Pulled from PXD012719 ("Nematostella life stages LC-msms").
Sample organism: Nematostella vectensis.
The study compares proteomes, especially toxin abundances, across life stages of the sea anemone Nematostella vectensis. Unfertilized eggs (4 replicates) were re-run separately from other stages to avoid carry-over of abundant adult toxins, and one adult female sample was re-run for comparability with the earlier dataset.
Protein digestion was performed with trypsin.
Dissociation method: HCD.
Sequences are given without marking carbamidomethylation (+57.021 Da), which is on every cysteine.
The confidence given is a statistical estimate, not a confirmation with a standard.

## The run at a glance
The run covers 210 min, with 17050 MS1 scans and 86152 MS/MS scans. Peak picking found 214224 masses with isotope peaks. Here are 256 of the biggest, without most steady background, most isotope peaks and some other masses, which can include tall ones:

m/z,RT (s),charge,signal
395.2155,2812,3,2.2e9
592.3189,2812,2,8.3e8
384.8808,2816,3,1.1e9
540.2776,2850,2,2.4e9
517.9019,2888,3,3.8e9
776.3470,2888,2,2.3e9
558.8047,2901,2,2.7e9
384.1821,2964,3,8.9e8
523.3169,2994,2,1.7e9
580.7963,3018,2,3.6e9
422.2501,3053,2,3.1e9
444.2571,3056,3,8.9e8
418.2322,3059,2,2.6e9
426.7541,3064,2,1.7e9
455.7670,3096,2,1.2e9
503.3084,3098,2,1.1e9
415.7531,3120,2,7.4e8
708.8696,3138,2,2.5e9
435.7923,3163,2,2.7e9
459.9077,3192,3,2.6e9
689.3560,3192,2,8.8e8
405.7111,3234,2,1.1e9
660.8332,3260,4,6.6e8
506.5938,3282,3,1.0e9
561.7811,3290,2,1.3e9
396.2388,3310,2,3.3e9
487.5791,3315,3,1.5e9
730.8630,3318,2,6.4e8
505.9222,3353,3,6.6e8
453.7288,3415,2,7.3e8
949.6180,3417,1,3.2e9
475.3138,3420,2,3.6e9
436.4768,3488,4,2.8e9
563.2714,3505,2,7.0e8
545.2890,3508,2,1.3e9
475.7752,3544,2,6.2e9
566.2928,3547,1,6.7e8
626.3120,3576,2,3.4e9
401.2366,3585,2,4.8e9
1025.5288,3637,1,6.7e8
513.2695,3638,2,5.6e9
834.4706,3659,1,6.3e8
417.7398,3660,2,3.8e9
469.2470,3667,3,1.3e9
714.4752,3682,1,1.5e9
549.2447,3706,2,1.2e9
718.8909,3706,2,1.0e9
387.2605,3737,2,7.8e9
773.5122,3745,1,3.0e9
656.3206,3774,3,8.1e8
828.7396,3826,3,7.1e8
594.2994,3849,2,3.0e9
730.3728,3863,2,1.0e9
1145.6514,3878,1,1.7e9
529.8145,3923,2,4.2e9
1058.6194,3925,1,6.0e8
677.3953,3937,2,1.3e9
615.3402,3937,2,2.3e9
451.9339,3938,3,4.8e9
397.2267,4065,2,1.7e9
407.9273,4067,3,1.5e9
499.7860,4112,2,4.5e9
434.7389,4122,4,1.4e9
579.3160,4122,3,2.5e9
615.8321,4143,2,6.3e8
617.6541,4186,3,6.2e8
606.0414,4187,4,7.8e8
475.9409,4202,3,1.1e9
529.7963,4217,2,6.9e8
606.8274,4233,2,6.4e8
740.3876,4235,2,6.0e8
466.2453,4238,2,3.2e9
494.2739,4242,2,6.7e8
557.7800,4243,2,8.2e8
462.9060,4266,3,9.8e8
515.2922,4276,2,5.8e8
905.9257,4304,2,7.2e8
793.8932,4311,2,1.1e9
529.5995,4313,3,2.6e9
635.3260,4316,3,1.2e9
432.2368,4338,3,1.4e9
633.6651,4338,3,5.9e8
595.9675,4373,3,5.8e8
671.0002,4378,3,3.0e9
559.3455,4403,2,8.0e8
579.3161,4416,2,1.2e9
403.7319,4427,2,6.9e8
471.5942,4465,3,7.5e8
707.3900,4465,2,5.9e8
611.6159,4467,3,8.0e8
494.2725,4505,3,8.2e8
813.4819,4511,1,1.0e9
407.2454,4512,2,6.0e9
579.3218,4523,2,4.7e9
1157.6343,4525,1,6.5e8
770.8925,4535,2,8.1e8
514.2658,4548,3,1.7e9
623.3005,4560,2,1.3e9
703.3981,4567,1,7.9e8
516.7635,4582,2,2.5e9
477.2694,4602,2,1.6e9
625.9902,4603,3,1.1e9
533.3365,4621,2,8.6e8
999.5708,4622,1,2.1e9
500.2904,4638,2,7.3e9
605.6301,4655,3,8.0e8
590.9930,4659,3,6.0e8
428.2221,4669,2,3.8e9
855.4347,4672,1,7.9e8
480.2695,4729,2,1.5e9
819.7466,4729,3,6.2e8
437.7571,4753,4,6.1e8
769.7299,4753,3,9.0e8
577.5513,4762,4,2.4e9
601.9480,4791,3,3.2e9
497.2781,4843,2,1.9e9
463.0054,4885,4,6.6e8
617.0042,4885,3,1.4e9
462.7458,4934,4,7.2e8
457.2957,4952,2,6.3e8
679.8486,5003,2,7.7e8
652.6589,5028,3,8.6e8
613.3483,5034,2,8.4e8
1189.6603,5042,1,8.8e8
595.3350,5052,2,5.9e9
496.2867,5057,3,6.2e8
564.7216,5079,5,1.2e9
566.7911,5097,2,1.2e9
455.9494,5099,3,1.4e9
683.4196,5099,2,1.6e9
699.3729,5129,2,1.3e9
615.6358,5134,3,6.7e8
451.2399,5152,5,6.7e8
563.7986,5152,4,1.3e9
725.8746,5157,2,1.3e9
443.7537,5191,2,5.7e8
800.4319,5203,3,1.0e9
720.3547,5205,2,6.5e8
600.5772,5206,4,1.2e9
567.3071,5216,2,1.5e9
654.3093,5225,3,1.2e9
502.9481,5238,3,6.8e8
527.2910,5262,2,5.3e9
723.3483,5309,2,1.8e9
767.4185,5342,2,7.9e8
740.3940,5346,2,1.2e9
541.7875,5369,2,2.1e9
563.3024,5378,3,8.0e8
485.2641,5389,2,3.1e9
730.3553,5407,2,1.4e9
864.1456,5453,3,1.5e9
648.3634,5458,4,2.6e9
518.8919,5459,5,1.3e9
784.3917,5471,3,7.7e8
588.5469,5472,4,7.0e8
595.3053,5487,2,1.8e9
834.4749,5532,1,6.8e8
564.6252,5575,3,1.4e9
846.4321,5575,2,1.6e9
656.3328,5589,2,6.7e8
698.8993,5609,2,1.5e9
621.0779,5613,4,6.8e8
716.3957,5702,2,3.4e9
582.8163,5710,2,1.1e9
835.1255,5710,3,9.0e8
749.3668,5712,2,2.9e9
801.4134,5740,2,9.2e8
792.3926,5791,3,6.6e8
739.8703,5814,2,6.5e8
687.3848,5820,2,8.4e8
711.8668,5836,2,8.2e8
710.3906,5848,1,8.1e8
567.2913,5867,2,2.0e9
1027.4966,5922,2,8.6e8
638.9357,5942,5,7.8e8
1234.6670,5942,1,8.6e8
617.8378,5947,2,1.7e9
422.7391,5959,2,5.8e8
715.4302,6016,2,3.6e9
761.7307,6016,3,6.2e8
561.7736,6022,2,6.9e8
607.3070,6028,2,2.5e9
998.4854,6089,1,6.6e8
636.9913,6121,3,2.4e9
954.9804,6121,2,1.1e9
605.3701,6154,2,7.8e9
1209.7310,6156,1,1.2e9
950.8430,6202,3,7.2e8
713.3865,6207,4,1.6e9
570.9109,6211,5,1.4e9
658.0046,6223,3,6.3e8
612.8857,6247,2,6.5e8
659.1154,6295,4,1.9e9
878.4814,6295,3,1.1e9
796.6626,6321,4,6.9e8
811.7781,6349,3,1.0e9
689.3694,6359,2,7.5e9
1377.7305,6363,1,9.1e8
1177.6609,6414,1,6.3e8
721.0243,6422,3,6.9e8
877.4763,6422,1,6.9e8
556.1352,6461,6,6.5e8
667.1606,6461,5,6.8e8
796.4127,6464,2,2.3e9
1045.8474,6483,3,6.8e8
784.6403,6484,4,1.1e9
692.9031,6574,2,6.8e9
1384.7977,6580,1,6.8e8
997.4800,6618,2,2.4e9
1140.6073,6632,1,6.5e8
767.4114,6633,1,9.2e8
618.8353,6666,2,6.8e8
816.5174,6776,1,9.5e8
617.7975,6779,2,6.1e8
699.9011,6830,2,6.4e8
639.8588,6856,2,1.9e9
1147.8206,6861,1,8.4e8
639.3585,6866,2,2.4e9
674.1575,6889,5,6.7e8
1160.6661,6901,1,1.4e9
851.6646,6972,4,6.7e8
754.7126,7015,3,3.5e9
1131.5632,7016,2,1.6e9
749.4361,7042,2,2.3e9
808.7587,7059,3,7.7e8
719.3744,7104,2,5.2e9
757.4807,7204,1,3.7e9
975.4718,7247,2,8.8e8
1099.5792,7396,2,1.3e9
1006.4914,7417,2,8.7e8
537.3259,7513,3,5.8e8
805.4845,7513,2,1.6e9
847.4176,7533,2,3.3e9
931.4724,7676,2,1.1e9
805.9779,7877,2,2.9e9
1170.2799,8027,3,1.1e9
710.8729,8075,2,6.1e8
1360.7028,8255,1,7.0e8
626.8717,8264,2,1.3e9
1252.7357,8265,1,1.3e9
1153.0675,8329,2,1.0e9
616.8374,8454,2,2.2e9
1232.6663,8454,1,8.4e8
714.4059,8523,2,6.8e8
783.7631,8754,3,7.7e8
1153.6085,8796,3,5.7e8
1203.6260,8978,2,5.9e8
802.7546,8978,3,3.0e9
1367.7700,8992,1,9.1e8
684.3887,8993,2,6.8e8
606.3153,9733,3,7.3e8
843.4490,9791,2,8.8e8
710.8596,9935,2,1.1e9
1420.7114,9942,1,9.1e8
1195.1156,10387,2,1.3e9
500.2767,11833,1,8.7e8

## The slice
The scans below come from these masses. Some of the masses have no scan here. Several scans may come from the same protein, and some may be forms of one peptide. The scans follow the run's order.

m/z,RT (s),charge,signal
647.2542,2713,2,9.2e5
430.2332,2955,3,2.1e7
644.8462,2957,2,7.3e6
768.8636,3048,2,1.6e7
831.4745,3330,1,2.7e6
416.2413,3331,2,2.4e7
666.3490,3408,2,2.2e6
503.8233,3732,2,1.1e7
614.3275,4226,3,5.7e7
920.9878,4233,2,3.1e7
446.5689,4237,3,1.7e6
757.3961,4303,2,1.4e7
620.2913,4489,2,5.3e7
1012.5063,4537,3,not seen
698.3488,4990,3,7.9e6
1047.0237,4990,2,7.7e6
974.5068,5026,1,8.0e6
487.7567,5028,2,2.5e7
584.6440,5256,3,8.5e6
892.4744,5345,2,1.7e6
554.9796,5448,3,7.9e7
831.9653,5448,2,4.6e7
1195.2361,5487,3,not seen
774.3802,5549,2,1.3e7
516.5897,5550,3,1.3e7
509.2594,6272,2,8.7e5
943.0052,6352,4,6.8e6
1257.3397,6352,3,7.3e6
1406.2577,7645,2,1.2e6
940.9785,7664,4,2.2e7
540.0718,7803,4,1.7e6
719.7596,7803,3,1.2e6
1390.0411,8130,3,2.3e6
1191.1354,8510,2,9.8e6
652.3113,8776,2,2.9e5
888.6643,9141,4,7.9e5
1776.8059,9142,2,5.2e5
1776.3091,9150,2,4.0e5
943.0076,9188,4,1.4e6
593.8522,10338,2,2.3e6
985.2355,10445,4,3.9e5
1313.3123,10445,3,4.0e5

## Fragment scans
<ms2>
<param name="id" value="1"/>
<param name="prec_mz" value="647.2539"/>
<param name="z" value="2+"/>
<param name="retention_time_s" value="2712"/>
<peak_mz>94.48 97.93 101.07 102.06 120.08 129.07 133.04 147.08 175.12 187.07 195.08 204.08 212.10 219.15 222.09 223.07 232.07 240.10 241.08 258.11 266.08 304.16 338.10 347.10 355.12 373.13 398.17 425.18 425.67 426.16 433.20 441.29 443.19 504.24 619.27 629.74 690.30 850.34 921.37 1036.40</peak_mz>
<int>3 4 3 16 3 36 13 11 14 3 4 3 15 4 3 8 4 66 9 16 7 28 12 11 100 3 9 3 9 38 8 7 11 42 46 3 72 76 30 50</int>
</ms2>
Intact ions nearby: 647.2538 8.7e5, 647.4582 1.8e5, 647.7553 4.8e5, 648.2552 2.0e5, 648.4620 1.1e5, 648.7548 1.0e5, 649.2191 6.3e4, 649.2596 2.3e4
Ion assignments:
101.07 → Q immonium
102.06 → a1+
133.04 → C(cam) immonium
175.12 → y1+
187.07 → internal-DA
204.08 → internal-AC-CO
232.07 → internal-AC
240.10 → b2-H2O+
241.08 → b2-NH3+
258.11 → b2+
304.16 → y2+
347.10 → internal-DAC
355.12 → b3-H2O+
373.13 → b3+
425.67 → y7++
426.16 → b4-H2O+
433.20 → y3+
504.24 → y4+
619.27 → y5+
690.30 → y6+
850.34 → y7+
921.37 → y8+
1036.40 → y9+
Proposed peptide: EQDACADAEER [99%]

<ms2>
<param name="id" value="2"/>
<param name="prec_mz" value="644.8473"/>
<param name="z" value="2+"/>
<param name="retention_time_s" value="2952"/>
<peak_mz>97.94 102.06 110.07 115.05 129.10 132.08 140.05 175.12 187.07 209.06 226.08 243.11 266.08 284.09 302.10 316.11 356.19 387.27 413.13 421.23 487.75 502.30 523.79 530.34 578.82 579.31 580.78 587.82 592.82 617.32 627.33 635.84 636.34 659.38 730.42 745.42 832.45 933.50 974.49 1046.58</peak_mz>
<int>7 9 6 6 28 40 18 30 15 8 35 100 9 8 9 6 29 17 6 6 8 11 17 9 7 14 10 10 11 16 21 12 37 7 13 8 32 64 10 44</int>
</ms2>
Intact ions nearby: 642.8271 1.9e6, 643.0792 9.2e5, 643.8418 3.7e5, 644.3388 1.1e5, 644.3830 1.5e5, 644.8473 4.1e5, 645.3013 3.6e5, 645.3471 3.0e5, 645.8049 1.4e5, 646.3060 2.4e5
Ion assignments:
175.12 → y1+
226.08 → b2-NH3+
243.11 → b2+
356.19 → b3+
387.27 → y3+
502.30 → y4+
523.79 → y9++
578.82 → y10-H2O++
579.31 → y10-NH3++
587.82 → y10++
617.32 → y5+
635.84 → p-H2O++
636.34 → p-NH3++
745.42 → y6+
832.45 → y7+
933.50 → y8+
1046.58 → y9+
Proposed peptide: NQLTSKDDIVR [99%]

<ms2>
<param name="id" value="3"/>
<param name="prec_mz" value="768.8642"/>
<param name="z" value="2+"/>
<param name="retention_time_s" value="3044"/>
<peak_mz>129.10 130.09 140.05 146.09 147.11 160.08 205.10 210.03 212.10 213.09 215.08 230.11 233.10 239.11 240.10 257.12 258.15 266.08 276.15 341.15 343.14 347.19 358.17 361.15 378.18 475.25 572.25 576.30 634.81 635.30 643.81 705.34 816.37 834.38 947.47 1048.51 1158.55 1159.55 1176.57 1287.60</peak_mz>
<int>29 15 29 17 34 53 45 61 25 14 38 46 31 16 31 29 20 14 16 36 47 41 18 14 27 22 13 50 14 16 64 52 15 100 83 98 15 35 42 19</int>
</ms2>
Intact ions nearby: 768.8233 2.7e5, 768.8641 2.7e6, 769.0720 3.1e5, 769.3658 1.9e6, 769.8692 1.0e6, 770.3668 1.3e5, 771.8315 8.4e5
Ion assignments:
129.10 → y1-H2O+
130.09 → y1-NH3+
147.11 → y1+
205.10 → a2+
212.10 → internal-TQ-H2O
215.08 → b2-H2O+
230.11 → internal-TQ
233.10 → b2+
257.12 → internal-QQ
258.15 → y2-H2O+
276.15 → y2+
343.14 → b3-H2O+
347.19 → y3+
358.17 → internal-TQQ
361.15 → b3+
475.25 → y4+
572.25 → b5-H2O+
576.30 → y5+
643.81 → y11-H2O++
705.34 → y6+
816.37 → y7-H2O+
834.38 → y7+
947.47 → y8+
1048.51 → y9+
1158.55 → y10-H2O+
1159.55 → y10-NH3+
1176.57 → y10+
1287.60 → y11-NH3+
Proposed peptide: MTQQTLEETQAEK [99%]

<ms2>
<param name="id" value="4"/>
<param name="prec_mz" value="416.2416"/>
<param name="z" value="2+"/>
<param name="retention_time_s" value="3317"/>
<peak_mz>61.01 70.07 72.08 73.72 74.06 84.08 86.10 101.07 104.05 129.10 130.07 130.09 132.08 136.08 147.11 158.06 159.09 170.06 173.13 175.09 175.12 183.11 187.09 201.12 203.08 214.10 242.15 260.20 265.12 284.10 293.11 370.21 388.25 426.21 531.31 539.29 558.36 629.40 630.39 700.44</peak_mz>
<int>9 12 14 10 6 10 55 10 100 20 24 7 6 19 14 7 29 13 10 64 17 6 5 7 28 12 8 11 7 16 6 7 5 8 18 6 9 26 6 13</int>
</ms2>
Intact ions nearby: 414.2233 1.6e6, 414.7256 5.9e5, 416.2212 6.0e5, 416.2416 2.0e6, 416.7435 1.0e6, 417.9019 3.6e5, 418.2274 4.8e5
Ion assignments:
84.08 → K-NH3 immonium
86.10 → L/I immonium
101.07 → Q immonium
104.05 → M immonium
129.10 → y1-H2O+
130.09 → y1-NH3+
147.11 → y1+
175.09 → a2+
203.08 → b2+
242.15 → internal-LQ
260.20 → y2+
370.21 → internal-AGLQ
388.25 → y3+
558.36 → y5+
629.40 → y6+
700.44 → y7+
Proposed peptide: MAAGLQLK [99%]

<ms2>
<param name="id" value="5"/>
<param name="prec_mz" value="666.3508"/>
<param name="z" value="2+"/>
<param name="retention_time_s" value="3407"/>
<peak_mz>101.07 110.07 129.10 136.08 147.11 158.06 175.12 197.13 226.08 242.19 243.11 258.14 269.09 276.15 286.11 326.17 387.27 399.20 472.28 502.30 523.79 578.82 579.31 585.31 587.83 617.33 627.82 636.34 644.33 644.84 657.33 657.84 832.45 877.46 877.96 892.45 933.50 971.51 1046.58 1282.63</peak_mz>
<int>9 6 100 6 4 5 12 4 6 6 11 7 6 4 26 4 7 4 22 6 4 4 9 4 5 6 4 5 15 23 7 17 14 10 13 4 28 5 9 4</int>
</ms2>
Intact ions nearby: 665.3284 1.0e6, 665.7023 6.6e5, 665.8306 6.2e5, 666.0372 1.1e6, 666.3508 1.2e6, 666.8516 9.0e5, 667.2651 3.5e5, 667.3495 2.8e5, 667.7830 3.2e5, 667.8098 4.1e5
Relative to scan 2, this peptide measures about 43.01 Da heavier. The peaks in common include that scan's y3+, y4+, y5+, y7+, y8+, y9+, y9++ and y10++. Shifted by that mass: scan 2's b2+ to 286.11, b3+ to 399.20.
Ion assignments:
101.07 → Q immonium
158.06 → b1+
175.12 → y1+
269.09 → b2-NH3+
286.11 → b2+
387.27 → y3+
399.20 → b3+
502.30 → y4+
523.79 → y9++
578.82 → y10-H2O++
579.31 → y10-NH3++
587.83 → y10++
617.33 → y5+
657.84 → p-NH3++
832.45 → y7+
933.50 → y8+
1046.58 → y9+
Proposed peptide: [+43.0058]-NQLTSKDDIVR [85%] or other [15%]

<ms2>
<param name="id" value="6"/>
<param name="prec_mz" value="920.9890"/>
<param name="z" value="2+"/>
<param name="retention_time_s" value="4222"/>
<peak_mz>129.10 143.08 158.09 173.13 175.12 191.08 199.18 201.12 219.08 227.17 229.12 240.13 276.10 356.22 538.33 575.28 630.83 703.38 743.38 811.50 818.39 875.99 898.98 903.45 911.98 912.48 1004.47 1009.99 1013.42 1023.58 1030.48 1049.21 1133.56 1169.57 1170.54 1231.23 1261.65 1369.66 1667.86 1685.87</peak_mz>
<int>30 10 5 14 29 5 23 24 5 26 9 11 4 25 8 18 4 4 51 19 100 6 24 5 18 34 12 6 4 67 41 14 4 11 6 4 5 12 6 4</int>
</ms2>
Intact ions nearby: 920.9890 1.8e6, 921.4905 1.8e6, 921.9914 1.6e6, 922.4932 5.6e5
Ion assignments:
158.09 → y1-NH3+
173.13 → internal-VT-CO
175.12 → y1+
199.18 → a2+
201.12 → internal-VT
227.17 → b2+
229.12 → internal-EV
356.22 → b3+
538.33 → b5-H2O+
743.38 → y13++
811.50 → b7+
818.39 → y7+
911.98 → p-H2O++
912.48 → p-NH3++
1023.58 → b9+
1030.48 → y9+
1369.66 → y12-NH3+
Proposed peptide: LLEVTVRPDAGQCNLR [90%]

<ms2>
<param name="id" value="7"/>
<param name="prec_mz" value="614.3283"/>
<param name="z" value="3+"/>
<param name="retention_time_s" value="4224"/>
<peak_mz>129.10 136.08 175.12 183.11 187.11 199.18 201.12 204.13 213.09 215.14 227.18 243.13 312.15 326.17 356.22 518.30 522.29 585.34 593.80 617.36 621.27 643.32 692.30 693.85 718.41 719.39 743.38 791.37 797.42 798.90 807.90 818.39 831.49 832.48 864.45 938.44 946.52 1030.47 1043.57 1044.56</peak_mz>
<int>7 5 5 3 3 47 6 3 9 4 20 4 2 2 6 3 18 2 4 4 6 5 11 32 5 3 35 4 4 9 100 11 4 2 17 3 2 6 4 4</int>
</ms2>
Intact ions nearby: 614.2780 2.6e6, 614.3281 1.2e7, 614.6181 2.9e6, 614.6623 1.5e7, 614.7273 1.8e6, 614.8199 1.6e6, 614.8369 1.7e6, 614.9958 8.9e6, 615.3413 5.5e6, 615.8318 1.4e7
Same neutral mass as scan 6, in a different charge state and at about the same time. Shared peaks include that scan's b2+, b3+, y1+, y7+, y9+ and y13++.
Ion assignments:
175.12 → y1+
183.11 → internal-VT-H2O
199.18 → a2+
201.12 → internal-VT
213.09 → internal-PD
215.14 → internal-LE-CO
227.18 → b2+
243.13 → internal-LE
356.22 → b3+
593.80 → y10++
643.32 → y11++
693.85 → y12++
743.38 → y13++
798.90 → y14-H2O++
807.90 → y14++
818.39 → y7+
864.45 → y15++
1030.47 → y9+
Proposed peptide: LLEVTVRPDAGQCNLR [99%]

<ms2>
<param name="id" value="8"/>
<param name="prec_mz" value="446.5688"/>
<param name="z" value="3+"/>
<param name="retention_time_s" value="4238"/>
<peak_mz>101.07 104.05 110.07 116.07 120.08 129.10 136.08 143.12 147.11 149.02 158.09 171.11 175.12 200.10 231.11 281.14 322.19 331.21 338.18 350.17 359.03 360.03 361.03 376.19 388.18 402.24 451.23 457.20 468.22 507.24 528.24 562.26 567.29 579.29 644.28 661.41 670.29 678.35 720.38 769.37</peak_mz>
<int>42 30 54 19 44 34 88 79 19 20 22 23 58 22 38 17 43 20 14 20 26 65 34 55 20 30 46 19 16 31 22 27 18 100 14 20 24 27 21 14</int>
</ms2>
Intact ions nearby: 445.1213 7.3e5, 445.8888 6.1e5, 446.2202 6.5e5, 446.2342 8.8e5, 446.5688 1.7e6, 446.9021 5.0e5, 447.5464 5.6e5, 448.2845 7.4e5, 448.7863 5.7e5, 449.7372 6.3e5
Ion assignments:
101.07 → Q immonium
120.08 → F immonium
158.09 → y1-NH3+
175.12 → y1+
281.14 → y4-H2O++
322.19 → y2+
388.18 → b4+
451.23 → y3+
562.26 → y4-NH3+
579.29 → y4+
678.35 → y5+
Proposed peptide: TSQAISAVQEFR isolated at M+1 [99%]

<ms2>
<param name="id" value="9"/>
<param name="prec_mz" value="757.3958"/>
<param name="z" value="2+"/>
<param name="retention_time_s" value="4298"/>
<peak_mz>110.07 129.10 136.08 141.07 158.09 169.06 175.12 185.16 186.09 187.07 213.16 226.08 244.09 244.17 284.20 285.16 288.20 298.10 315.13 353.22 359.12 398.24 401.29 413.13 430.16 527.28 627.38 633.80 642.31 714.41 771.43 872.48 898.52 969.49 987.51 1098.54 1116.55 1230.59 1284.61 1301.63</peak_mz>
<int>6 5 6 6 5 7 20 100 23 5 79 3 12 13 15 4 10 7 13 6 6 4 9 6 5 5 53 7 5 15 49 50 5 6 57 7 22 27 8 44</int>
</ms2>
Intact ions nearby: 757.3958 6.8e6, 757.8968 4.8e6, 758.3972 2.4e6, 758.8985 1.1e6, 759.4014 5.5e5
Ion assignments:
158.09 → y1-NH3+
175.12 → y1+
185.16 → a2+
186.09 → internal-AN
213.16 → b2+
226.08 → internal-NE-H2O
244.09 → internal-NE
284.20 → b3+
285.16 → internal-VAN
288.20 → y2+
315.13 → internal-ANE
359.12 → internal-NED
398.24 → b4+
401.29 → y3+
430.16 → internal-ANED
527.28 → b5+
627.38 → y5+
642.31 → b6+
714.41 → y6+
771.43 → y7+
872.48 → y8+
969.49 → y9-H2O+
987.51 → y9+
1098.54 → y10-H2O+
1116.55 → y10+
1230.59 → y11+
1284.61 → y12-NH3+
1301.63 → y12+
Proposed peptide: LVANEDTGSPELLR [99%]

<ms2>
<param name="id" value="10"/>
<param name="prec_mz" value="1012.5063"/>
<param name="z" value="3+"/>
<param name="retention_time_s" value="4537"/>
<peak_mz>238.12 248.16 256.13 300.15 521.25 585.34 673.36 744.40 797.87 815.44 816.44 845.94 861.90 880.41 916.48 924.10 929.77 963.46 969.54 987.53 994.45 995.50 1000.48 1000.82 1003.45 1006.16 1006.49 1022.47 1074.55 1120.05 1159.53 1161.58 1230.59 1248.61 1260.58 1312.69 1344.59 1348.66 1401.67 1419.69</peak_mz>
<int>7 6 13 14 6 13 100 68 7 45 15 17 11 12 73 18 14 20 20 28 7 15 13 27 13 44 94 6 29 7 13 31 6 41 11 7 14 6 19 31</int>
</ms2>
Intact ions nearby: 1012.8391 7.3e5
Ion assignments:
248.16 → y2+
585.34 → y5+
797.87 → b13++
845.94 → y14++
861.90 → b14++
1006.16 → p-H2O+++
1006.49 → p-NH3+++
1260.58 → b21-NH3++
1312.69 → y11+
1344.59 → b11+
Proposed peptide: QVEDERTELEDHLQEEQNKVSHLTK isolated at M+1 [60%] or other [40%]

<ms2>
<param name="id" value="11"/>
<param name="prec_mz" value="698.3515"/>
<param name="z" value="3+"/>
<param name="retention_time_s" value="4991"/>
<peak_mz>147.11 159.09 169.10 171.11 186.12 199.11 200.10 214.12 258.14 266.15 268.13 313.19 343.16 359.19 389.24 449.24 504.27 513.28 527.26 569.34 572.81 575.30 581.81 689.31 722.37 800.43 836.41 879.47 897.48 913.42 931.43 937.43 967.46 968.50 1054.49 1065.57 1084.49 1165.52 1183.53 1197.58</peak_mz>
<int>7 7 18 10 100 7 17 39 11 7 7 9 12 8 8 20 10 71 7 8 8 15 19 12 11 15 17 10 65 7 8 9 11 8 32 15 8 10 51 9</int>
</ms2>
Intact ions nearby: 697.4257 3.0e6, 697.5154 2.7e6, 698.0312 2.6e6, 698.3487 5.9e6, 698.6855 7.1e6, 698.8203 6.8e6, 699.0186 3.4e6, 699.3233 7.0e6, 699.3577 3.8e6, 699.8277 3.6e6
Ion assignments:
159.09 → W immonium
200.10 → y4-NH3++
258.14 → b3+
266.15 → internal-PPA
359.19 → b4+
449.24 → y9++
513.28 → y5+
527.26 → b5-H2O+
572.81 → y12-H2O++
581.81 → y12++
800.43 → y8+
879.47 → y9-H2O+
897.48 → y9+
913.42 → b9-H2O+
931.43 → b9+
1065.57 → y11+
Proposed peptide: SGLTWNQSGPPAPTSVPSGPR [90%]

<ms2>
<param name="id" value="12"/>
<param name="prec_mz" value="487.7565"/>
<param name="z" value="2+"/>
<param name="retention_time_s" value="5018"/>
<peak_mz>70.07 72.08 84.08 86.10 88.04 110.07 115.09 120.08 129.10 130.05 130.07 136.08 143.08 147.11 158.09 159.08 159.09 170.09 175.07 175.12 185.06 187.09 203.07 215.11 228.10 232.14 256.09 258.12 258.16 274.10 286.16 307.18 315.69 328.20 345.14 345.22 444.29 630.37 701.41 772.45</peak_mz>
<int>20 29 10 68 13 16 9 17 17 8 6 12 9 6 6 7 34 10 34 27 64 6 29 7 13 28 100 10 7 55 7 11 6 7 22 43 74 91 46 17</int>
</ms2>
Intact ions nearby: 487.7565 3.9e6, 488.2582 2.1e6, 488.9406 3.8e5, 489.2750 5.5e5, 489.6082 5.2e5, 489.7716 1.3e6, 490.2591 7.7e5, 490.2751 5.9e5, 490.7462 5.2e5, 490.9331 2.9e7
Ion assignments:
72.08 → V immonium
86.10 → L/I immonium
88.04 → a1+
115.09 → internal-AA-CO
143.08 → internal-AA
158.09 → y1-NH3+
159.08 → internal-SA
159.09 → W immonium
175.07 → a2+
175.12 → y1+
185.06 → b2-H2O+
203.07 → b2+
215.11 → y2-NH3+
232.14 → y2+
256.09 → b3-H2O+
258.12 → internal-AW
258.16 → internal-WV-CO
274.10 → b3+
286.16 → internal-WV
307.18 → y5-NH3++
315.69 → y5++
328.20 → y3-NH3+
345.14 → b4+
345.22 → y3+
444.29 → y4+
630.37 → y5+
701.41 → y6+
772.45 → y7+
Proposed peptide: DSAAWVLGR [99%]

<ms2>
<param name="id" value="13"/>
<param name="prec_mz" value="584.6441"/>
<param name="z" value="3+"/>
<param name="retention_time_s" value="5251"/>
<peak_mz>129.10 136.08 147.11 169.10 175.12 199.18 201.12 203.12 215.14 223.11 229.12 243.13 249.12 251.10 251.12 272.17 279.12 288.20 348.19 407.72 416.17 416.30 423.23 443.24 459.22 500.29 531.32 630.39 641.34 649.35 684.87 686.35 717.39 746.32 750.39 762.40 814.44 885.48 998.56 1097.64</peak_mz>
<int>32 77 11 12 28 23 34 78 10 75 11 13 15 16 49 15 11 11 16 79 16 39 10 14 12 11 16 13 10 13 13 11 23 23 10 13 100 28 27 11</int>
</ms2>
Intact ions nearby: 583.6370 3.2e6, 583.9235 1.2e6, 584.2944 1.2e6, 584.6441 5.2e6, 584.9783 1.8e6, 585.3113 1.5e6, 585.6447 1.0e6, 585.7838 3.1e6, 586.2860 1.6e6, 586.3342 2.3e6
Ion assignments:
129.10 → y1-H2O+
147.11 → y1+
251.12 → a2+
279.12 → b2+
348.19 → internal-TFV
407.72 → y7++
416.30 → y3+
443.24 → y8++
531.32 → y4+
717.39 → y6+
814.44 → y7+
885.48 → y8+
998.56 → y9+
1097.64 → y10+
Proposed peptide: FMQTFVLAPGEDIRK [99%]

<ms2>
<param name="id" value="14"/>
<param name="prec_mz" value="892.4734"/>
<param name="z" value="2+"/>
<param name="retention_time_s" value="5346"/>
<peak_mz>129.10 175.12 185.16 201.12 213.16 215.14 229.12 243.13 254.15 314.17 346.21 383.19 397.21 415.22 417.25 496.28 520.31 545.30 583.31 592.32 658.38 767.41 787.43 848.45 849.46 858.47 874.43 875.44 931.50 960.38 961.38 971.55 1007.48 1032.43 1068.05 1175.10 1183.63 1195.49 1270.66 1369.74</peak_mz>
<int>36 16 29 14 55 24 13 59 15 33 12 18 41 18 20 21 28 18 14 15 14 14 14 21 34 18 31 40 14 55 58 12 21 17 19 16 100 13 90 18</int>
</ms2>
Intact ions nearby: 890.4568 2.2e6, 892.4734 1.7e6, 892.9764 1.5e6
Ion assignments:
129.10 → y1-H2O+
201.12 → internal-TV
215.14 → a2+
229.12 → internal-DL
243.13 → b2+
314.17 → b3+
346.21 → y3+
397.21 → b4-H2O+
415.22 → b4+
417.25 → y4+
496.28 → b5-H2O+
545.30 → y5+
583.31 → b6-H2O+
592.32 → y11++
658.38 → y6+
787.43 → y7+
858.47 → y8+
971.55 → y9+
1183.63 → y11+
1270.66 → y12+
1369.74 → y13+
Proposed peptide: LEATVSPDLAELQAAQK [99%]

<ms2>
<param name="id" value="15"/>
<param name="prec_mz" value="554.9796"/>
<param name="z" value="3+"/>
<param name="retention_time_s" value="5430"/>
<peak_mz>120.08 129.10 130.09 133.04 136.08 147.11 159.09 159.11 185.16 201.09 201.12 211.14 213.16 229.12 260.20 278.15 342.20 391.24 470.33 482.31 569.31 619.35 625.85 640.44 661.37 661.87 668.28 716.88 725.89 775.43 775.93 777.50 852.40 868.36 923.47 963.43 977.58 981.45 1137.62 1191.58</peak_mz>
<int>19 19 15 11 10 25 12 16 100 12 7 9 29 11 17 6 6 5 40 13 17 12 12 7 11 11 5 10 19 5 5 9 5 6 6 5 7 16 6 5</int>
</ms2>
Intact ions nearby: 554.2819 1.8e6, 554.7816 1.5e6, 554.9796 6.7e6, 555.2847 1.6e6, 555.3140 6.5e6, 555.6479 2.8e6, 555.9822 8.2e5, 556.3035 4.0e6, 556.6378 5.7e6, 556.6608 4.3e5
Ion assignments:
129.10 → y1-H2O+
130.09 → y1-NH3+
133.04 → C(cam) immonium
147.11 → y1+
185.16 → a2+
201.09 → internal-EA
201.12 → internal-VE-CO
211.14 → internal-IP
213.16 → b2+
229.12 → internal-VE
260.20 → y2+
342.20 → b3+
470.33 → y4+
569.31 → y10++
625.85 → y11++
640.44 → y6+
661.37 → y12++
661.87 → y12++ isotope
716.88 → y13-H2O++
725.89 → y13++
775.43 → y14++
775.93 → y14++ isotope
777.50 → y7+
977.58 → y9+
1137.62 → y10+
Proposed peptide: LVEALCAEHGIPLLK [99%]

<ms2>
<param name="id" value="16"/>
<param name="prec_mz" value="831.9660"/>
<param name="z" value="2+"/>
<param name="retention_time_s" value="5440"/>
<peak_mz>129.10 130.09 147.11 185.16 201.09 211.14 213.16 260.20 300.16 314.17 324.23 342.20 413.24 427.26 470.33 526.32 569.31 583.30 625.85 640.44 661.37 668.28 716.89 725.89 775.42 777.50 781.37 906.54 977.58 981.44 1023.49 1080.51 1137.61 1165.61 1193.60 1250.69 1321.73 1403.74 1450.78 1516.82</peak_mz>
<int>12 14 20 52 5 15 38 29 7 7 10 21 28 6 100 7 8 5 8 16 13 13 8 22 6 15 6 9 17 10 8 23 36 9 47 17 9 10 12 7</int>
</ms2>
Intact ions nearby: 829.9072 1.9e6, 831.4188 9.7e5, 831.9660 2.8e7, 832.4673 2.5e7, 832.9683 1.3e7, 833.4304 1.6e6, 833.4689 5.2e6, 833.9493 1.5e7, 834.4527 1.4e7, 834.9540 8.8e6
Same neutral mass as scan 15, in a different charge state and at about the same time. The peaks in common include that scan's y7+, y9+, y10+, y10++, y11++, y12++, y13++ and y14++.
Ion assignments:
129.10 → y1-H2O+
130.09 → y1-NH3+
147.11 → y1+
185.16 → a2+
201.09 → internal-EA
211.14 → internal-IP
213.16 → b2+
260.20 → y2+
300.16 → internal-VEA
314.17 → internal-EAL
324.23 → internal-IPL
342.20 → b3+
413.24 → b4+
470.33 → y4+
526.32 → b5+
569.31 → y10++
625.85 → y11++
640.44 → y6+
661.37 → y12++
716.89 → y13-H2O++
725.89 → y13++
775.42 → y14++
777.50 → y7+
906.54 → y8+
977.58 → y9+
1023.49 → b9+
1080.51 → b10+
1137.61 → y10+
1165.61 → a11+
1193.60 → b11+
1250.69 → y11+
1321.73 → y12+
1403.74 → b13+
1450.78 → y13+
1516.82 → b14+
Proposed peptide: LVEALCAEHGIPLLK [99%]

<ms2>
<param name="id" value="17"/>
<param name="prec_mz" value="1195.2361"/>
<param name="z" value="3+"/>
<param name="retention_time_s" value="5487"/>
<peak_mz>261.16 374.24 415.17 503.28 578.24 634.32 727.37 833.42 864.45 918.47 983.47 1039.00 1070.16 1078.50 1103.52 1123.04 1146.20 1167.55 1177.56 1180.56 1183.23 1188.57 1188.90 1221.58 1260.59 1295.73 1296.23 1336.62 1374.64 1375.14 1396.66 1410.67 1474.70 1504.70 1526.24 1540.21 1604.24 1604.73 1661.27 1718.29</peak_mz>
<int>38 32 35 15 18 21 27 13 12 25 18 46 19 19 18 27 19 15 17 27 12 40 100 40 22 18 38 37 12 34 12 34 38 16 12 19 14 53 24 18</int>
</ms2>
Ion assignments:
261.16 → y2+
374.24 → y3+
503.28 → y4+
634.32 → y5+
727.37 → b6+
833.42 → y7+
1039.00 → b17++
1103.52 → b18++
1123.04 → y20++
1167.55 → b19++
1180.56 → y21++
1188.57 → p-NH3+++
1188.90 → p-NH3+++ isotope
1221.58 → b10+
1336.62 → b11+
1374.64 → b24++
1375.14 → b24++ isotope
1504.70 → y14+
1540.21 → y27-NH3++
1604.24 → b28++
1604.73 → y28-NH3++
Proposed peptide: ARQELEHELDDLNERLDEQGGATQAQMELNK isolated at M+3 [85%] or other [15%]

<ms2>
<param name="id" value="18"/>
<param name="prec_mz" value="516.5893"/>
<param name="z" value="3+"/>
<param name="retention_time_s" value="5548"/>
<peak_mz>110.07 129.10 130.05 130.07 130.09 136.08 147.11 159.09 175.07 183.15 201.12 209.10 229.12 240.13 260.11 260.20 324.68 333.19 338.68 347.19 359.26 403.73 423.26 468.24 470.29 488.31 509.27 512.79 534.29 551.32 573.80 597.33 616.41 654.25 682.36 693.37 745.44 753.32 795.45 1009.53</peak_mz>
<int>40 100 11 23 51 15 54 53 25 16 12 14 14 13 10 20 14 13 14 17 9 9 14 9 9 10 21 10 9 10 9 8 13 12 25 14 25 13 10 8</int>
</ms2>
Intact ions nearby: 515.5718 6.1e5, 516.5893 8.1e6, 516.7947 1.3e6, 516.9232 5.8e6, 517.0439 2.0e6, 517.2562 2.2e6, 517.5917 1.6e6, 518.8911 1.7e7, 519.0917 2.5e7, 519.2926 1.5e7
Ion assignments:
110.07 → H immonium
129.10 → y1-H2O+
130.09 → y1-NH3+
136.08 → Y immonium
147.11 → y1+
175.07 → a2+
209.10 → internal-AH
260.11 → internal-MQ
260.20 → y2+
423.26 → y3+
534.29 → y4-NH3+
551.32 → y4+
573.80 → y9++
654.25 → b6+
682.36 → y5+
753.32 → b7+
795.45 → y6+
1009.53 → y8+
Proposed peptide: DSQAHDVLMQYLK [99%]

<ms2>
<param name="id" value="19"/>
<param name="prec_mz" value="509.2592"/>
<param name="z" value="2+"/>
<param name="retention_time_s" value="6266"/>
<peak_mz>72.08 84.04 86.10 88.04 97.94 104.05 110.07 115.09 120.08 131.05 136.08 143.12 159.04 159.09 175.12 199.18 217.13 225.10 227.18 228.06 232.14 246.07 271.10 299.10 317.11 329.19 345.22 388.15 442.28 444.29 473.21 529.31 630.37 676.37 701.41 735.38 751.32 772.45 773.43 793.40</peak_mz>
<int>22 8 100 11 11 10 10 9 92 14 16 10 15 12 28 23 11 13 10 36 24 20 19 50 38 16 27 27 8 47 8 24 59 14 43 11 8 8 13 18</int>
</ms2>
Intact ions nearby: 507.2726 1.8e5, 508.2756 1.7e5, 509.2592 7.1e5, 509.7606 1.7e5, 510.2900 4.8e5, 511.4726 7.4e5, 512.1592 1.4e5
Compared with scan 12, the neutral mass is about 43.01 Da heavier. Recurring here: that scan's y1+, y2+, y3+, y4+, y5+, y6+ and y7+. Shifted by that mass: scan 12's b2+ to 246.07, b3+ to 317.11, b4+ to 388.15.
Ion assignments:
72.08 → V immonium
86.10 → L/I immonium
88.04 → D immonium
131.05 → a1+
159.04 → b1+
159.09 → W immonium
175.12 → y1+
228.06 → b2-H2O+
232.14 → y2+
246.07 → b2+
299.10 → b3-H2O+
317.11 → b3+
345.22 → y3+
388.15 → b4+
444.29 → y4+
630.37 → y5+
701.41 → y6+
772.45 → y7+
Proposed peptide: [+43.0058]-DSAAWVLGR [90%]

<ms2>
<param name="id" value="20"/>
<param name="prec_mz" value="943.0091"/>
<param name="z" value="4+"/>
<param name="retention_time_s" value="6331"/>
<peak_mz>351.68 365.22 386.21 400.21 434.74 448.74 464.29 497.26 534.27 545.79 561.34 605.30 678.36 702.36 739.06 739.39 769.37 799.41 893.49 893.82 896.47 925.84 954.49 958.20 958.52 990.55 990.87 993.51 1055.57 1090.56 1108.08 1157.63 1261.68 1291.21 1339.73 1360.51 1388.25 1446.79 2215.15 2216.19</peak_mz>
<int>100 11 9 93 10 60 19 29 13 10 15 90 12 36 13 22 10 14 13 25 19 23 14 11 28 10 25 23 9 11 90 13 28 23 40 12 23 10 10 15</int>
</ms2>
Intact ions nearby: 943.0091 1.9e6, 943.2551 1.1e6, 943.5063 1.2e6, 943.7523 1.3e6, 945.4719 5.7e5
Ion assignments:
365.22 → internal-PPAV
464.29 → internal-PPAVV
534.27 → b7+
561.34 → internal-PPPAVV
605.30 → b8+
702.36 → b9+
739.06 → y22+++
739.39 → y22+++ isotope
799.41 → b10+
893.49 → y27+++
896.47 → b11+
925.84 → y28+++
958.20 → y29+++
958.52 → y19-H2O++
990.55 → y30+++
993.51 → b12+
1090.56 → b13+
1108.08 → y22++
1157.63 → y23++
1261.68 → y12+
1291.21 → y26++
1339.73 → y27++
1388.25 → y28++
1446.79 → y14+
2215.15 → y22+
Proposed peptide: PAPGGPGAPPPPPPPAVVPPSAVTTDGKPATAALFSEINK isolated at M+1 [70%] or other [30%]

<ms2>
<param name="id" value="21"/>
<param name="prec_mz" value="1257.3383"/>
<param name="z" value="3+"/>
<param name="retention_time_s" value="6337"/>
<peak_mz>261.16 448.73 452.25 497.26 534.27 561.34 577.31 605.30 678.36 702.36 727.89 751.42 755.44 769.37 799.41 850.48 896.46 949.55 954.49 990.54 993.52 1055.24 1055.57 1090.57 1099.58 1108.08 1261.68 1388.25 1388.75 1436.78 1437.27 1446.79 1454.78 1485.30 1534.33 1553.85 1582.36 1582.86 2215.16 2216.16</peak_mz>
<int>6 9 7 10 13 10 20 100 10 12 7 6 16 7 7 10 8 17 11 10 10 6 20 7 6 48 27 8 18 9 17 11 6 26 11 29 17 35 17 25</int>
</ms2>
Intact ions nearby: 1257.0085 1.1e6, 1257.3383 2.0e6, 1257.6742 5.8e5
Ion assignments:
261.16 → y2+
452.25 → y8-H2O++
534.27 → b7+
561.34 → internal-PPPAVV
577.31 → a8+
605.30 → b8+
702.36 → b9+
799.41 → b10+
896.46 → b11+
993.52 → b12+
1090.57 → b13+
1099.58 → y22-NH3++
1108.08 → y22++
1261.68 → y12+
1388.25 → y28++
1388.75 → y28++ isotope
1436.78 → y29++
1437.27 → y29++ isotope
1446.79 → y14+
1454.78 → b17+
1485.30 → y30++
1553.85 → b18+
1582.36 → y32++
1582.86 → y32++ isotope
2215.16 → y22+
2216.16 → y22+ isotope
Proposed peptide: PAPGGPGAPPPPPPPAVVPPSAVTTDGKPATAALFSEINK isolated at M+2 [45%] or APPGGPGAPPPPPPPAVVPPSAVTTDGKPATAALFSEINK isolated at M+2 [25%] or other [30%]
These differ by one swap of neighbours.

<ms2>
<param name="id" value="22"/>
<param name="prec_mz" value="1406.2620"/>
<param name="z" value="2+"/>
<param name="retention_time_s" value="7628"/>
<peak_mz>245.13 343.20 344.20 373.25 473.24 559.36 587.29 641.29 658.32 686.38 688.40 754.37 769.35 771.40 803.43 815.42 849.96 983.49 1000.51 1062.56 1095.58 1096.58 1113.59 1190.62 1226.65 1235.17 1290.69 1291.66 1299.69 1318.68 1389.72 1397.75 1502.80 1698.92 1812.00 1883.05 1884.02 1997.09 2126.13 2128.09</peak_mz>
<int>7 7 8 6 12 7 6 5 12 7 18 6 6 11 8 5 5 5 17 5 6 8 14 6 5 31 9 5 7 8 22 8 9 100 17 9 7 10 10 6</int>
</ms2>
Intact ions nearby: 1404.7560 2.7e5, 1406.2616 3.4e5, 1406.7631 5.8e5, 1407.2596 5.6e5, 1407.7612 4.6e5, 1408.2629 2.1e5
Ion assignments:
245.13 → internal-PF
343.20 → b3+
344.20 → internal-PFV
373.25 → y3+
473.24 → internal-PFVE
559.36 → y5+
658.32 → internal-PFVENA
686.38 → b6+
688.40 → y6+
803.43 → y7+
815.42 → b7+
849.96 → y15++
983.49 → b9-NH3+
1000.51 → b9+
1062.56 → y9+
1095.58 → b10-H2O+
1096.58 → b10-NH3+
1113.59 → b10+
1190.62 → y10+
1226.65 → y22-NH3++
1235.17 → y22++
1290.69 → y23-NH3++
1318.68 → y11+
1389.72 → y12+
1397.75 → p-NH3++
1502.80 → y13+
1698.92 → y15+
1812.00 → y16+
1883.05 → y17+
1997.09 → y18+
2126.13 → y19+
Proposed peptide: TLQPFVENALPVIAQQMKDESVVVR [99%]

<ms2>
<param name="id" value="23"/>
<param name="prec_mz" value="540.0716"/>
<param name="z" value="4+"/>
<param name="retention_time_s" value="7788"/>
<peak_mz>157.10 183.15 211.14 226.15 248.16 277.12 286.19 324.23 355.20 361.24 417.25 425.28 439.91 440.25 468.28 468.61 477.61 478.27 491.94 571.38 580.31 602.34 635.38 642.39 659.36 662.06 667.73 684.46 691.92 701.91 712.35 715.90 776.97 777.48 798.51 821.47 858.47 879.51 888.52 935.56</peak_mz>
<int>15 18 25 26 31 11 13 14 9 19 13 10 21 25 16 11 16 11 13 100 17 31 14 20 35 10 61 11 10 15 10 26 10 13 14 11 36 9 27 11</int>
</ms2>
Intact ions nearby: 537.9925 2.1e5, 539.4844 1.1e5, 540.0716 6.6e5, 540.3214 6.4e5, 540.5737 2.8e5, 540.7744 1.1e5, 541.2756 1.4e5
Ion assignments:
417.25 → y3+
642.39 → y11++
691.92 → y12++
776.97 → y14++
858.47 → y7+
Proposed peptide: YSLLQGLVALLKPTKDEIR [90%]

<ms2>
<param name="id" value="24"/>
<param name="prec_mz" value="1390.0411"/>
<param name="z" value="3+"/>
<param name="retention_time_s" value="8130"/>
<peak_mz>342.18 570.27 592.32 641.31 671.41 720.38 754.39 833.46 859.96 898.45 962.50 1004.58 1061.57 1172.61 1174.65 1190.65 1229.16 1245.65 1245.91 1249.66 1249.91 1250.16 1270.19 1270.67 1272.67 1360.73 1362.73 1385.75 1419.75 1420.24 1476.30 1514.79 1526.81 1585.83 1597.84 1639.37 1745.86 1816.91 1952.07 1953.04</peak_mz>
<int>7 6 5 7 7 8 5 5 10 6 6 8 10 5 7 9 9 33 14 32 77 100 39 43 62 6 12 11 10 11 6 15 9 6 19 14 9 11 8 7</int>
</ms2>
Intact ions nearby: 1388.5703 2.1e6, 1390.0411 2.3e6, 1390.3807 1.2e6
Ion assignments:
570.27 → internal-PQCIA
641.31 → internal-PQCIAA
1272.67 → y11+
1385.75 → y12+
1514.79 → y13+
1526.81 → b15+
1585.83 → y14+
1597.84 → b16+
1745.86 → y15+
1816.91 → y16+
Proposed peptide: MSLATLGNETARPAIAPQCIAAIACAEIPTTQDLEIIDK isolated at M+1 [55%] or other [45%]

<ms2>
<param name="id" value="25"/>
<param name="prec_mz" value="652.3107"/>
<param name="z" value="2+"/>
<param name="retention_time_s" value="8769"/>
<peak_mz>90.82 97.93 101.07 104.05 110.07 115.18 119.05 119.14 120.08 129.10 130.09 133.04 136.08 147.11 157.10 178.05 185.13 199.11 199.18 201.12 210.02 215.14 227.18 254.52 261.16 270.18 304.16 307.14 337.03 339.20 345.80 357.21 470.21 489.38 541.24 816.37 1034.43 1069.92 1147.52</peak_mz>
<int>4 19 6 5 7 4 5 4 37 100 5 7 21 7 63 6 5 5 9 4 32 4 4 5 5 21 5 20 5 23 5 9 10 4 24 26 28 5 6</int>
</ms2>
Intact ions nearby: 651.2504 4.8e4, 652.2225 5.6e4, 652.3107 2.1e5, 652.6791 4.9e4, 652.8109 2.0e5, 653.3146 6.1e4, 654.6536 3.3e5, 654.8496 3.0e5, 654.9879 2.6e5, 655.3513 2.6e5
Ion assignments:
101.07 → Q immonium
104.05 → M immonium
120.08 → F immonium
129.10 → a1+
130.09 → y1-NH3+
133.04 → C(cam) immonium
136.08 → Y immonium
147.11 → y1+
157.10 → b1+
201.12 → internal-IS
270.18 → b2+
307.14 → y2+
339.20 → b3-H2O+
357.21 → b3+
470.21 → y3+
541.24 → y4+
816.37 → y6+
1147.52 → y9+
Proposed peptide: [+43.0058]-IISMFQAYCK [90%]

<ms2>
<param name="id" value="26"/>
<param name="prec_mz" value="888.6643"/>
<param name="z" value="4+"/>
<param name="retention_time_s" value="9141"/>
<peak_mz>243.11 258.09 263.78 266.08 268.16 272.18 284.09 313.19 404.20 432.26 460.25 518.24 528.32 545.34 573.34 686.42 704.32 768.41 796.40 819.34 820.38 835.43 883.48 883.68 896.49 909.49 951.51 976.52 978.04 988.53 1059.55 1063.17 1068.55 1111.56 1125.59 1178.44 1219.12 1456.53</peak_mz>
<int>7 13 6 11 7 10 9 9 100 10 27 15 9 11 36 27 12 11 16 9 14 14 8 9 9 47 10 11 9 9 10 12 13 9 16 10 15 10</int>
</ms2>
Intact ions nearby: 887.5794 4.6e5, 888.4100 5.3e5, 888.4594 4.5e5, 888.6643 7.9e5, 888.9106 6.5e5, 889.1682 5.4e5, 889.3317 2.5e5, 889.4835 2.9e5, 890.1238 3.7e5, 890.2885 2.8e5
Ion assignments:
243.11 → internal-NQ
258.09 → internal-PC
313.19 → b4+
404.20 → y3+
432.26 → a5+
460.25 → b5+
518.24 → y4+
545.34 → a6+
573.34 → b6+
686.42 → b7+
704.32 → y5+
819.34 → y6+
1178.44 → y9+
1456.53 → y11+
Proposed peptide: GALAFLIPPITNCLINQEEYDDEDDWNPCK isolated at M+1 [80%] or other [20%]

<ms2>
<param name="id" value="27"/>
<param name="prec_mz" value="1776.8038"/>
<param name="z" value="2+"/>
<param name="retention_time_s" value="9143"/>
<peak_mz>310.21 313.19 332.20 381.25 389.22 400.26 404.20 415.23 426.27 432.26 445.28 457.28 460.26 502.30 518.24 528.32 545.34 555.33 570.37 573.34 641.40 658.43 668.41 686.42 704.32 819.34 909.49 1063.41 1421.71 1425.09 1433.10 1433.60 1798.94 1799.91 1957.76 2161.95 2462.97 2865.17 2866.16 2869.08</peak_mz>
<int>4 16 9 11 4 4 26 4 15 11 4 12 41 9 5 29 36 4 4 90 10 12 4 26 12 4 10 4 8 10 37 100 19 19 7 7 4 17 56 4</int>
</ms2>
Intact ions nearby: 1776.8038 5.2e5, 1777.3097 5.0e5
Ion assignments:
313.19 → b4+
332.20 → internal-LAF
404.20 → y3+
432.26 → a5+
445.28 → internal-LAFL
460.26 → b5+
518.24 → y4+
545.34 → a6+
555.33 → b6-H2O+
573.34 → b6+
658.43 → a7+
668.41 → b7-H2O+
686.42 → b7+
704.32 → y5+
819.34 → y6+
1063.41 → y8+
1425.09 → y23-NH3++
1433.60 → y23++
2866.16 → y23+
Proposed peptide: GALAFLIPPITNCLIN[+0.9840]QEEYDDEDDWNPCK isolated at M+1 [45%] or GALAFLIPPITN[+0.9840]CLINQEEYDDEDDWNPCK isolated at M+1 [35%] or GALAFLIPPITNCLINQ[+0.9840]EEYDDEDDWNPCK isolated at M+1 [10%] or other [10%]

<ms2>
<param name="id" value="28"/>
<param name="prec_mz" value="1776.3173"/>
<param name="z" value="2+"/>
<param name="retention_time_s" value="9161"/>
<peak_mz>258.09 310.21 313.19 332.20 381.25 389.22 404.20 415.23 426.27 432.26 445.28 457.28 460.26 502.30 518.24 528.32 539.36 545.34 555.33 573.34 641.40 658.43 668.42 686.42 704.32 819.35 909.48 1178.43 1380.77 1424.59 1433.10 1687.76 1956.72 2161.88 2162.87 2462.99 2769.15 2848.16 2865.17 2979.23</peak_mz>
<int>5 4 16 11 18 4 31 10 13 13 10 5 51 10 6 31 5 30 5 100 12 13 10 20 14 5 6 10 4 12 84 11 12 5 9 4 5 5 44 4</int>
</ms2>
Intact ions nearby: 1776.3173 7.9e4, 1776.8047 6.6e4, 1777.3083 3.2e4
Ion assignments:
258.09 → internal-PC
313.19 → b4+
332.20 → internal-LAF
404.20 → y3+
432.26 → a5+
445.28 → internal-LAFL
460.26 → b5+
518.24 → y4+
545.34 → a6+
555.33 → b6-H2O+
573.34 → b6+
658.43 → a7+
668.42 → b7-H2O+
686.42 → b7+
704.32 → y5+
819.35 → y6+
1178.43 → y9+
1424.59 → y23-NH3++
1433.10 → y23++
1956.72 → y15+
2848.16 → y23-NH3+
Proposed peptide: GALAFLIPPITNCLINQEEYDDEDDWNPCK isolated at M+1 [90%]

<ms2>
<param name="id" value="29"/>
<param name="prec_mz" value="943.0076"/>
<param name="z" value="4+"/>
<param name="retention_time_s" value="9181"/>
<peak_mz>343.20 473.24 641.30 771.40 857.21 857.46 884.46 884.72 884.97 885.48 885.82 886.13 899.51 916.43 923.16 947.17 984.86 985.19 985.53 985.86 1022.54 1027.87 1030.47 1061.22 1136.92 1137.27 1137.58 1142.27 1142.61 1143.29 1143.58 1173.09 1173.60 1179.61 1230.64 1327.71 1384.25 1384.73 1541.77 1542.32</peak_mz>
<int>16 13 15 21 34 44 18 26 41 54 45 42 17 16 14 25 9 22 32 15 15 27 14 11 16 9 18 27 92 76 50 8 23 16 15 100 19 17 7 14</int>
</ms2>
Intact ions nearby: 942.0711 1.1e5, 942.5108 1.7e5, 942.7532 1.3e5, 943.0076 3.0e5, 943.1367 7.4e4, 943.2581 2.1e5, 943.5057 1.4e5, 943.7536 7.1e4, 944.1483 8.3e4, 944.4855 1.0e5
Ion assignments:
343.20 → b3+
473.24 → internal-PFVE
885.48 → y24+++
923.16 → y25+++
984.86 → y27+++
985.19 → y27+++ isotope
1027.87 → y28+++
1137.58 → y20++
1142.27 → y31+++
1142.61 → y31+++ isotope
1173.09 → y21++
1173.60 → y21++ isotope
1327.71 → y24++
1384.25 → y25++
Proposed peptide: TLQPFVENALPVIAQQMKDESVVVRDSAAWVLGR isolated at M+2 [50%] or other [50%]

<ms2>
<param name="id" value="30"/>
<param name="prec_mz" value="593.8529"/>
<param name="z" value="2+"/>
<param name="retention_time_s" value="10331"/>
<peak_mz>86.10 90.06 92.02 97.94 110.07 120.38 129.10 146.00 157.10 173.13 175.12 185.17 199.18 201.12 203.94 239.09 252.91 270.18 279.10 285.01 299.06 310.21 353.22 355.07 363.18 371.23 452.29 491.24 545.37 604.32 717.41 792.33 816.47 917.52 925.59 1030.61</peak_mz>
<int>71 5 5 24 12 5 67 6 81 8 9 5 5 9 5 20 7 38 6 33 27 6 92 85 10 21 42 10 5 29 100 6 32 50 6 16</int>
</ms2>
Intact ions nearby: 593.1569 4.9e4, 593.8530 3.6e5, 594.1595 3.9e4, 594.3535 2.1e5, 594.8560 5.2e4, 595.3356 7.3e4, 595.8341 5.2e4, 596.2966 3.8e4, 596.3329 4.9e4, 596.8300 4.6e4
Ion assignments:
86.10 → L/I immonium
129.10 → a1+
157.10 → b1+
173.13 → internal-TV-CO
175.12 → y1+
201.12 → internal-TV
270.18 → b2+
353.22 → b3-H2O+
363.18 → y3+
371.23 → b3+
452.29 → b4-H2O+
491.24 → y4+
604.32 → y5+
717.41 → y6+
816.47 → y7+
917.52 → y8+
1030.61 → y9+
Proposed peptide: [+43.0058]-ILTVIIQGMR [90%]

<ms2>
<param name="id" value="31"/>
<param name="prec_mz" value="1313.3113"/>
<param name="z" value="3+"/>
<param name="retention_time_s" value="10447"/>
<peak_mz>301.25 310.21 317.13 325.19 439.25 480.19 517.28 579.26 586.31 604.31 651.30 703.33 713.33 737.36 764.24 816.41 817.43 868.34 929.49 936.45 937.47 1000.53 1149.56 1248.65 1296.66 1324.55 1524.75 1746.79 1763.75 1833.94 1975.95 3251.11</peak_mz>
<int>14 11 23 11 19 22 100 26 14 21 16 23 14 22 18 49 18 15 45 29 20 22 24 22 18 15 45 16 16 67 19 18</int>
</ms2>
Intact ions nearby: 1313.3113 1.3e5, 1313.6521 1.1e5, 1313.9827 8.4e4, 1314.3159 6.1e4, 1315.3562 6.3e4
Ion assignments:
310.21 → internal-PVL
317.13 → internal-GVC
325.19 → internal-VQP
439.25 → internal-PVLE
517.28 → y4+
604.31 → y5+
703.33 → b7+
816.41 → b8+
929.49 → b9+
936.45 → y8+
1000.53 → b10+
1149.56 → y10+
1248.65 → y11+
1524.75 → y13+
1763.75 → b16+
1833.94 → y16+
1975.95 → b18+
Proposed peptide: AAGVCLMLLAQCCEDAIVQPVLEFVNVNFASPSWK isolated at M+1 [90%]

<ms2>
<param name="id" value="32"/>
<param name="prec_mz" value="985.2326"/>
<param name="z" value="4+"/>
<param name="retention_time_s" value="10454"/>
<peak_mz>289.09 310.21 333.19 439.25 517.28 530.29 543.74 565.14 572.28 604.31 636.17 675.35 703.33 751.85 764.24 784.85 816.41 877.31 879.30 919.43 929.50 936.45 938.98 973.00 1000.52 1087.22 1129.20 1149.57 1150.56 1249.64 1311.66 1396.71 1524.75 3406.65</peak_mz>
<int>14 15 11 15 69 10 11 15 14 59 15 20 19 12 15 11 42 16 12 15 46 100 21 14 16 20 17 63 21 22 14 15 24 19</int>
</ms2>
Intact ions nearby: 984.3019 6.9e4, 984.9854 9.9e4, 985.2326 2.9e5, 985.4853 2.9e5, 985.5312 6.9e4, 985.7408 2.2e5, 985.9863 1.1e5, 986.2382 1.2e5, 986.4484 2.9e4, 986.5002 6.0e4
Ion assignments:
289.09 → internal-QC
310.21 → internal-PVL
333.19 → y2+
439.25 → internal-PVLE
517.28 → y4+
565.14 → internal-CCED
572.28 → b6+
604.31 → y5+
675.35 → y6+
703.33 → b7+
816.41 → b8+
919.43 → y8-NH3+
929.50 → b9+
936.45 → y8+
973.00 → y17-NH3++
1000.52 → b10+
1149.57 → y10+
1524.75 → y13+
Proposed peptide: AAGVCLMLLAQCCEDAIVQPVLEFVNVNFASPSWK isolated at M+1 [70%] or AAGVCLMLLAQCCEDAIVQ[+0.9840]PVLEFVNVNFASPSWK [5%] or AAGVCLMLLAQ[+0.9840]CCEDAIVQPVLEFVNVNFASPSWK [5%] or other [20%]

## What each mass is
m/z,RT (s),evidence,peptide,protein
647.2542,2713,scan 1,EQDACADAEER,Myosin motor domain-containing protein (A7RUF8)
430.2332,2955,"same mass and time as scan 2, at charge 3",NQLTSKDDIVR,Importin N-terminal domain-containing protein (A7RWP4)
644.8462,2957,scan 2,NQLTSKDDIVR,Importin N-terminal domain-containing protein (A7RWP4)
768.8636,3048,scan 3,MTQQTLEETQAEK,Myosin motor domain-containing protein (A7RUF8)
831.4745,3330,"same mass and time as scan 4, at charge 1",MAAGLQLK,Importin N-terminal domain-containing protein (A7RWP4)
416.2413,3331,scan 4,MAAGLQLK,Importin N-terminal domain-containing protein (A7RWP4)
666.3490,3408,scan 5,[+43.0058]-NQLTSKDDIVR,Importin N-terminal domain-containing protein (A7RWP4)
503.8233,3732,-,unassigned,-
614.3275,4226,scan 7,LLEVTVRPDAGQCNLR,Importin N-terminal domain-containing protein (A7RWP4)
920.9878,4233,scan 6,LLEVTVRPDAGQCNLR,Importin N-terminal domain-containing protein (A7RWP4)
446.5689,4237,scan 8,TSQAISAVQEFR isolated at M+1,Adenylyl cyclase-associated protein (A7RQH5)
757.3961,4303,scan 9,LVANEDTGSPELLR,Importin N-terminal domain-containing protein (A7RWP4)
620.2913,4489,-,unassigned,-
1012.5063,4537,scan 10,QVEDERTELEDHLQEEQNKVSHLTK isolated at M+1 (uncertain),"Myosin motor domain-containing protein (A7RUF8), if the peptide is right"
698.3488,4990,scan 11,SGLTWNQSGPPAPTSVPSGPR,Adenylyl cyclase-associated protein (A7RQH5)
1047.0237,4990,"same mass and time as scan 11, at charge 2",SGLTWNQSGPPAPTSVPSGPR,Adenylyl cyclase-associated protein (A7RQH5)
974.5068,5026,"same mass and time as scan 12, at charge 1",DSAAWVLGR,Importin N-terminal domain-containing protein (A7RWP4)
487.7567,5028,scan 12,DSAAWVLGR,Importin N-terminal domain-containing protein (A7RWP4)
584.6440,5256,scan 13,FMQTFVLAPGEDIRK,NTF2 domain-containing protein (A7RFQ7)
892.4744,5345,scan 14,LEATVSPDLAELQAAQK,Importin N-terminal domain-containing protein (A7RWP4)
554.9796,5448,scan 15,LVEALCAEHGIPLLK,40S ribosomal protein S12 (A7SK96)
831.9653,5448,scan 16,LVEALCAEHGIPLLK,40S ribosomal protein S12 (A7SK96)
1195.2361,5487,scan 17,ARQELEHELDDLNERLDEQGGATQAQMELNK isolated at M+3,Myosin motor domain-containing protein (A7RUF8)
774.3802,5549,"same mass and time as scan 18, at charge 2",DSQAHDVLMQYLK,40S ribosomal protein S12 (A7SK96)
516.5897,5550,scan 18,DSQAHDVLMQYLK,40S ribosomal protein S12 (A7SK96)
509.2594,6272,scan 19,[+43.0058]-DSAAWVLGR,Importin N-terminal domain-containing protein (A7RWP4)
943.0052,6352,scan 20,PAPGGPGAPPPPPPPAVVPPSAVTTDGKPATAALFSEINK isolated at M+1 (uncertain),-
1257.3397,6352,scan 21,PAPGGPGAPPPPPPPAVVPPSAVTTDGKPATAALFSEINK isolated at M+2 (only a guess),-
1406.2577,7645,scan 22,TLQPFVENALPVIAQQMKDESVVVR,Importin N-terminal domain-containing protein (A7RWP4)
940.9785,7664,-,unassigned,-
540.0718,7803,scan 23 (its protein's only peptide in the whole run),YSLLQGLVALLKPTKDEIR,Armadillo-like helical domain containing protein 1 (A7RJY7) (rests on one peptide)
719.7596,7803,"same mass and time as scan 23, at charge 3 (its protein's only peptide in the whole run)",YSLLQGLVALLKPTKDEIR,Armadillo-like helical domain containing protein 1 (A7RJY7) (rests on one peptide)
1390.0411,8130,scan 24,MSLATLGNETARPAIAPQCIAAIACAEIPTTQDLEIIDK isolated at M+1 (uncertain),"Importin N-terminal domain-containing protein (A7RWP4), if the peptide is right"
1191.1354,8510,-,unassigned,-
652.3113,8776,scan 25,[+43.0058]-IISMFQAYCK,Myosin motor domain-containing protein (A7RUF8)
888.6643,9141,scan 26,GALAFLIPPITNCLINQEEYDDEDDWNPCK isolated at M+1 (uncertain),"Importin N-terminal domain-containing protein (A7RWP4), if the peptide is right"
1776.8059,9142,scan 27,GALAFLIPPITNCLIN[+0.9840]QEEYDDEDDWNPCK isolated at M+1 (uncertain),Importin N-terminal domain-containing protein (A7RWP4)
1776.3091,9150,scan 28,GALAFLIPPITNCLINQEEYDDEDDWNPCK isolated at M+1,Importin N-terminal domain-containing protein (A7RWP4)
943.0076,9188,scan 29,TLQPFVENALPVIAQQMKDESVVVRDSAAWVLGR isolated at M+2 (uncertain),"Importin N-terminal domain-containing protein (A7RWP4), if the peptide is right"
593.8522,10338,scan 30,[+43.0058]-ILTVIIQGMR,Importin N-terminal domain-containing protein (A7RWP4)
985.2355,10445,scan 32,AAGVCLMLLAQCCEDAIVQPVLEFVNVNFASPSWK isolated at M+1 (modification uncertain),Importin N-terminal domain-containing protein (A7RWP4)
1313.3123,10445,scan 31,AAGVCLMLLAQCCEDAIVQPVLEFVNVNFASPSWK isolated at M+1,Importin N-terminal domain-containing protein (A7RWP4)

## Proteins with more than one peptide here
- Scans 1, 3, 17 and 25: 4 peptides of Myosin motor domain-containing protein (NEMVEDRAFT_v1g60683, A7RUF8). These scans cover residues 66-75, 176-186, 343-355 and 417-447 of its 513 residues. Scan 10 may belong here too.
- Scans 2, 4, 5, 6, 7, 9, 12, 14, 19, 22, 27, 28, 30, 31 and 32: 10 peptides of Importin N-terminal domain-containing protein (NEMVEDRAFT_v1g182805, A7RWP4). These scans cover residues 7-23, 55-73, 133-146, 172-181, 316-380, 400-433 and 509-524 of its 875 residues. Scans 24, 26 and 29 may belong here too.
- Scans 8 and 11: 2 peptides of Adenylyl cyclase-associated protein (NEMVEDRAFT_v1g161560, A7RQH5). These scans cover residues 105-116 and 199-219 of its 463 residues.
- Scans 15, 16 and 18: 2 peptides of 40S ribosomal protein S12 (NEMVEDRAFT_v1g171532, A7SK96). These scans cover residues 71-85 and 124-136 of its 141 residues.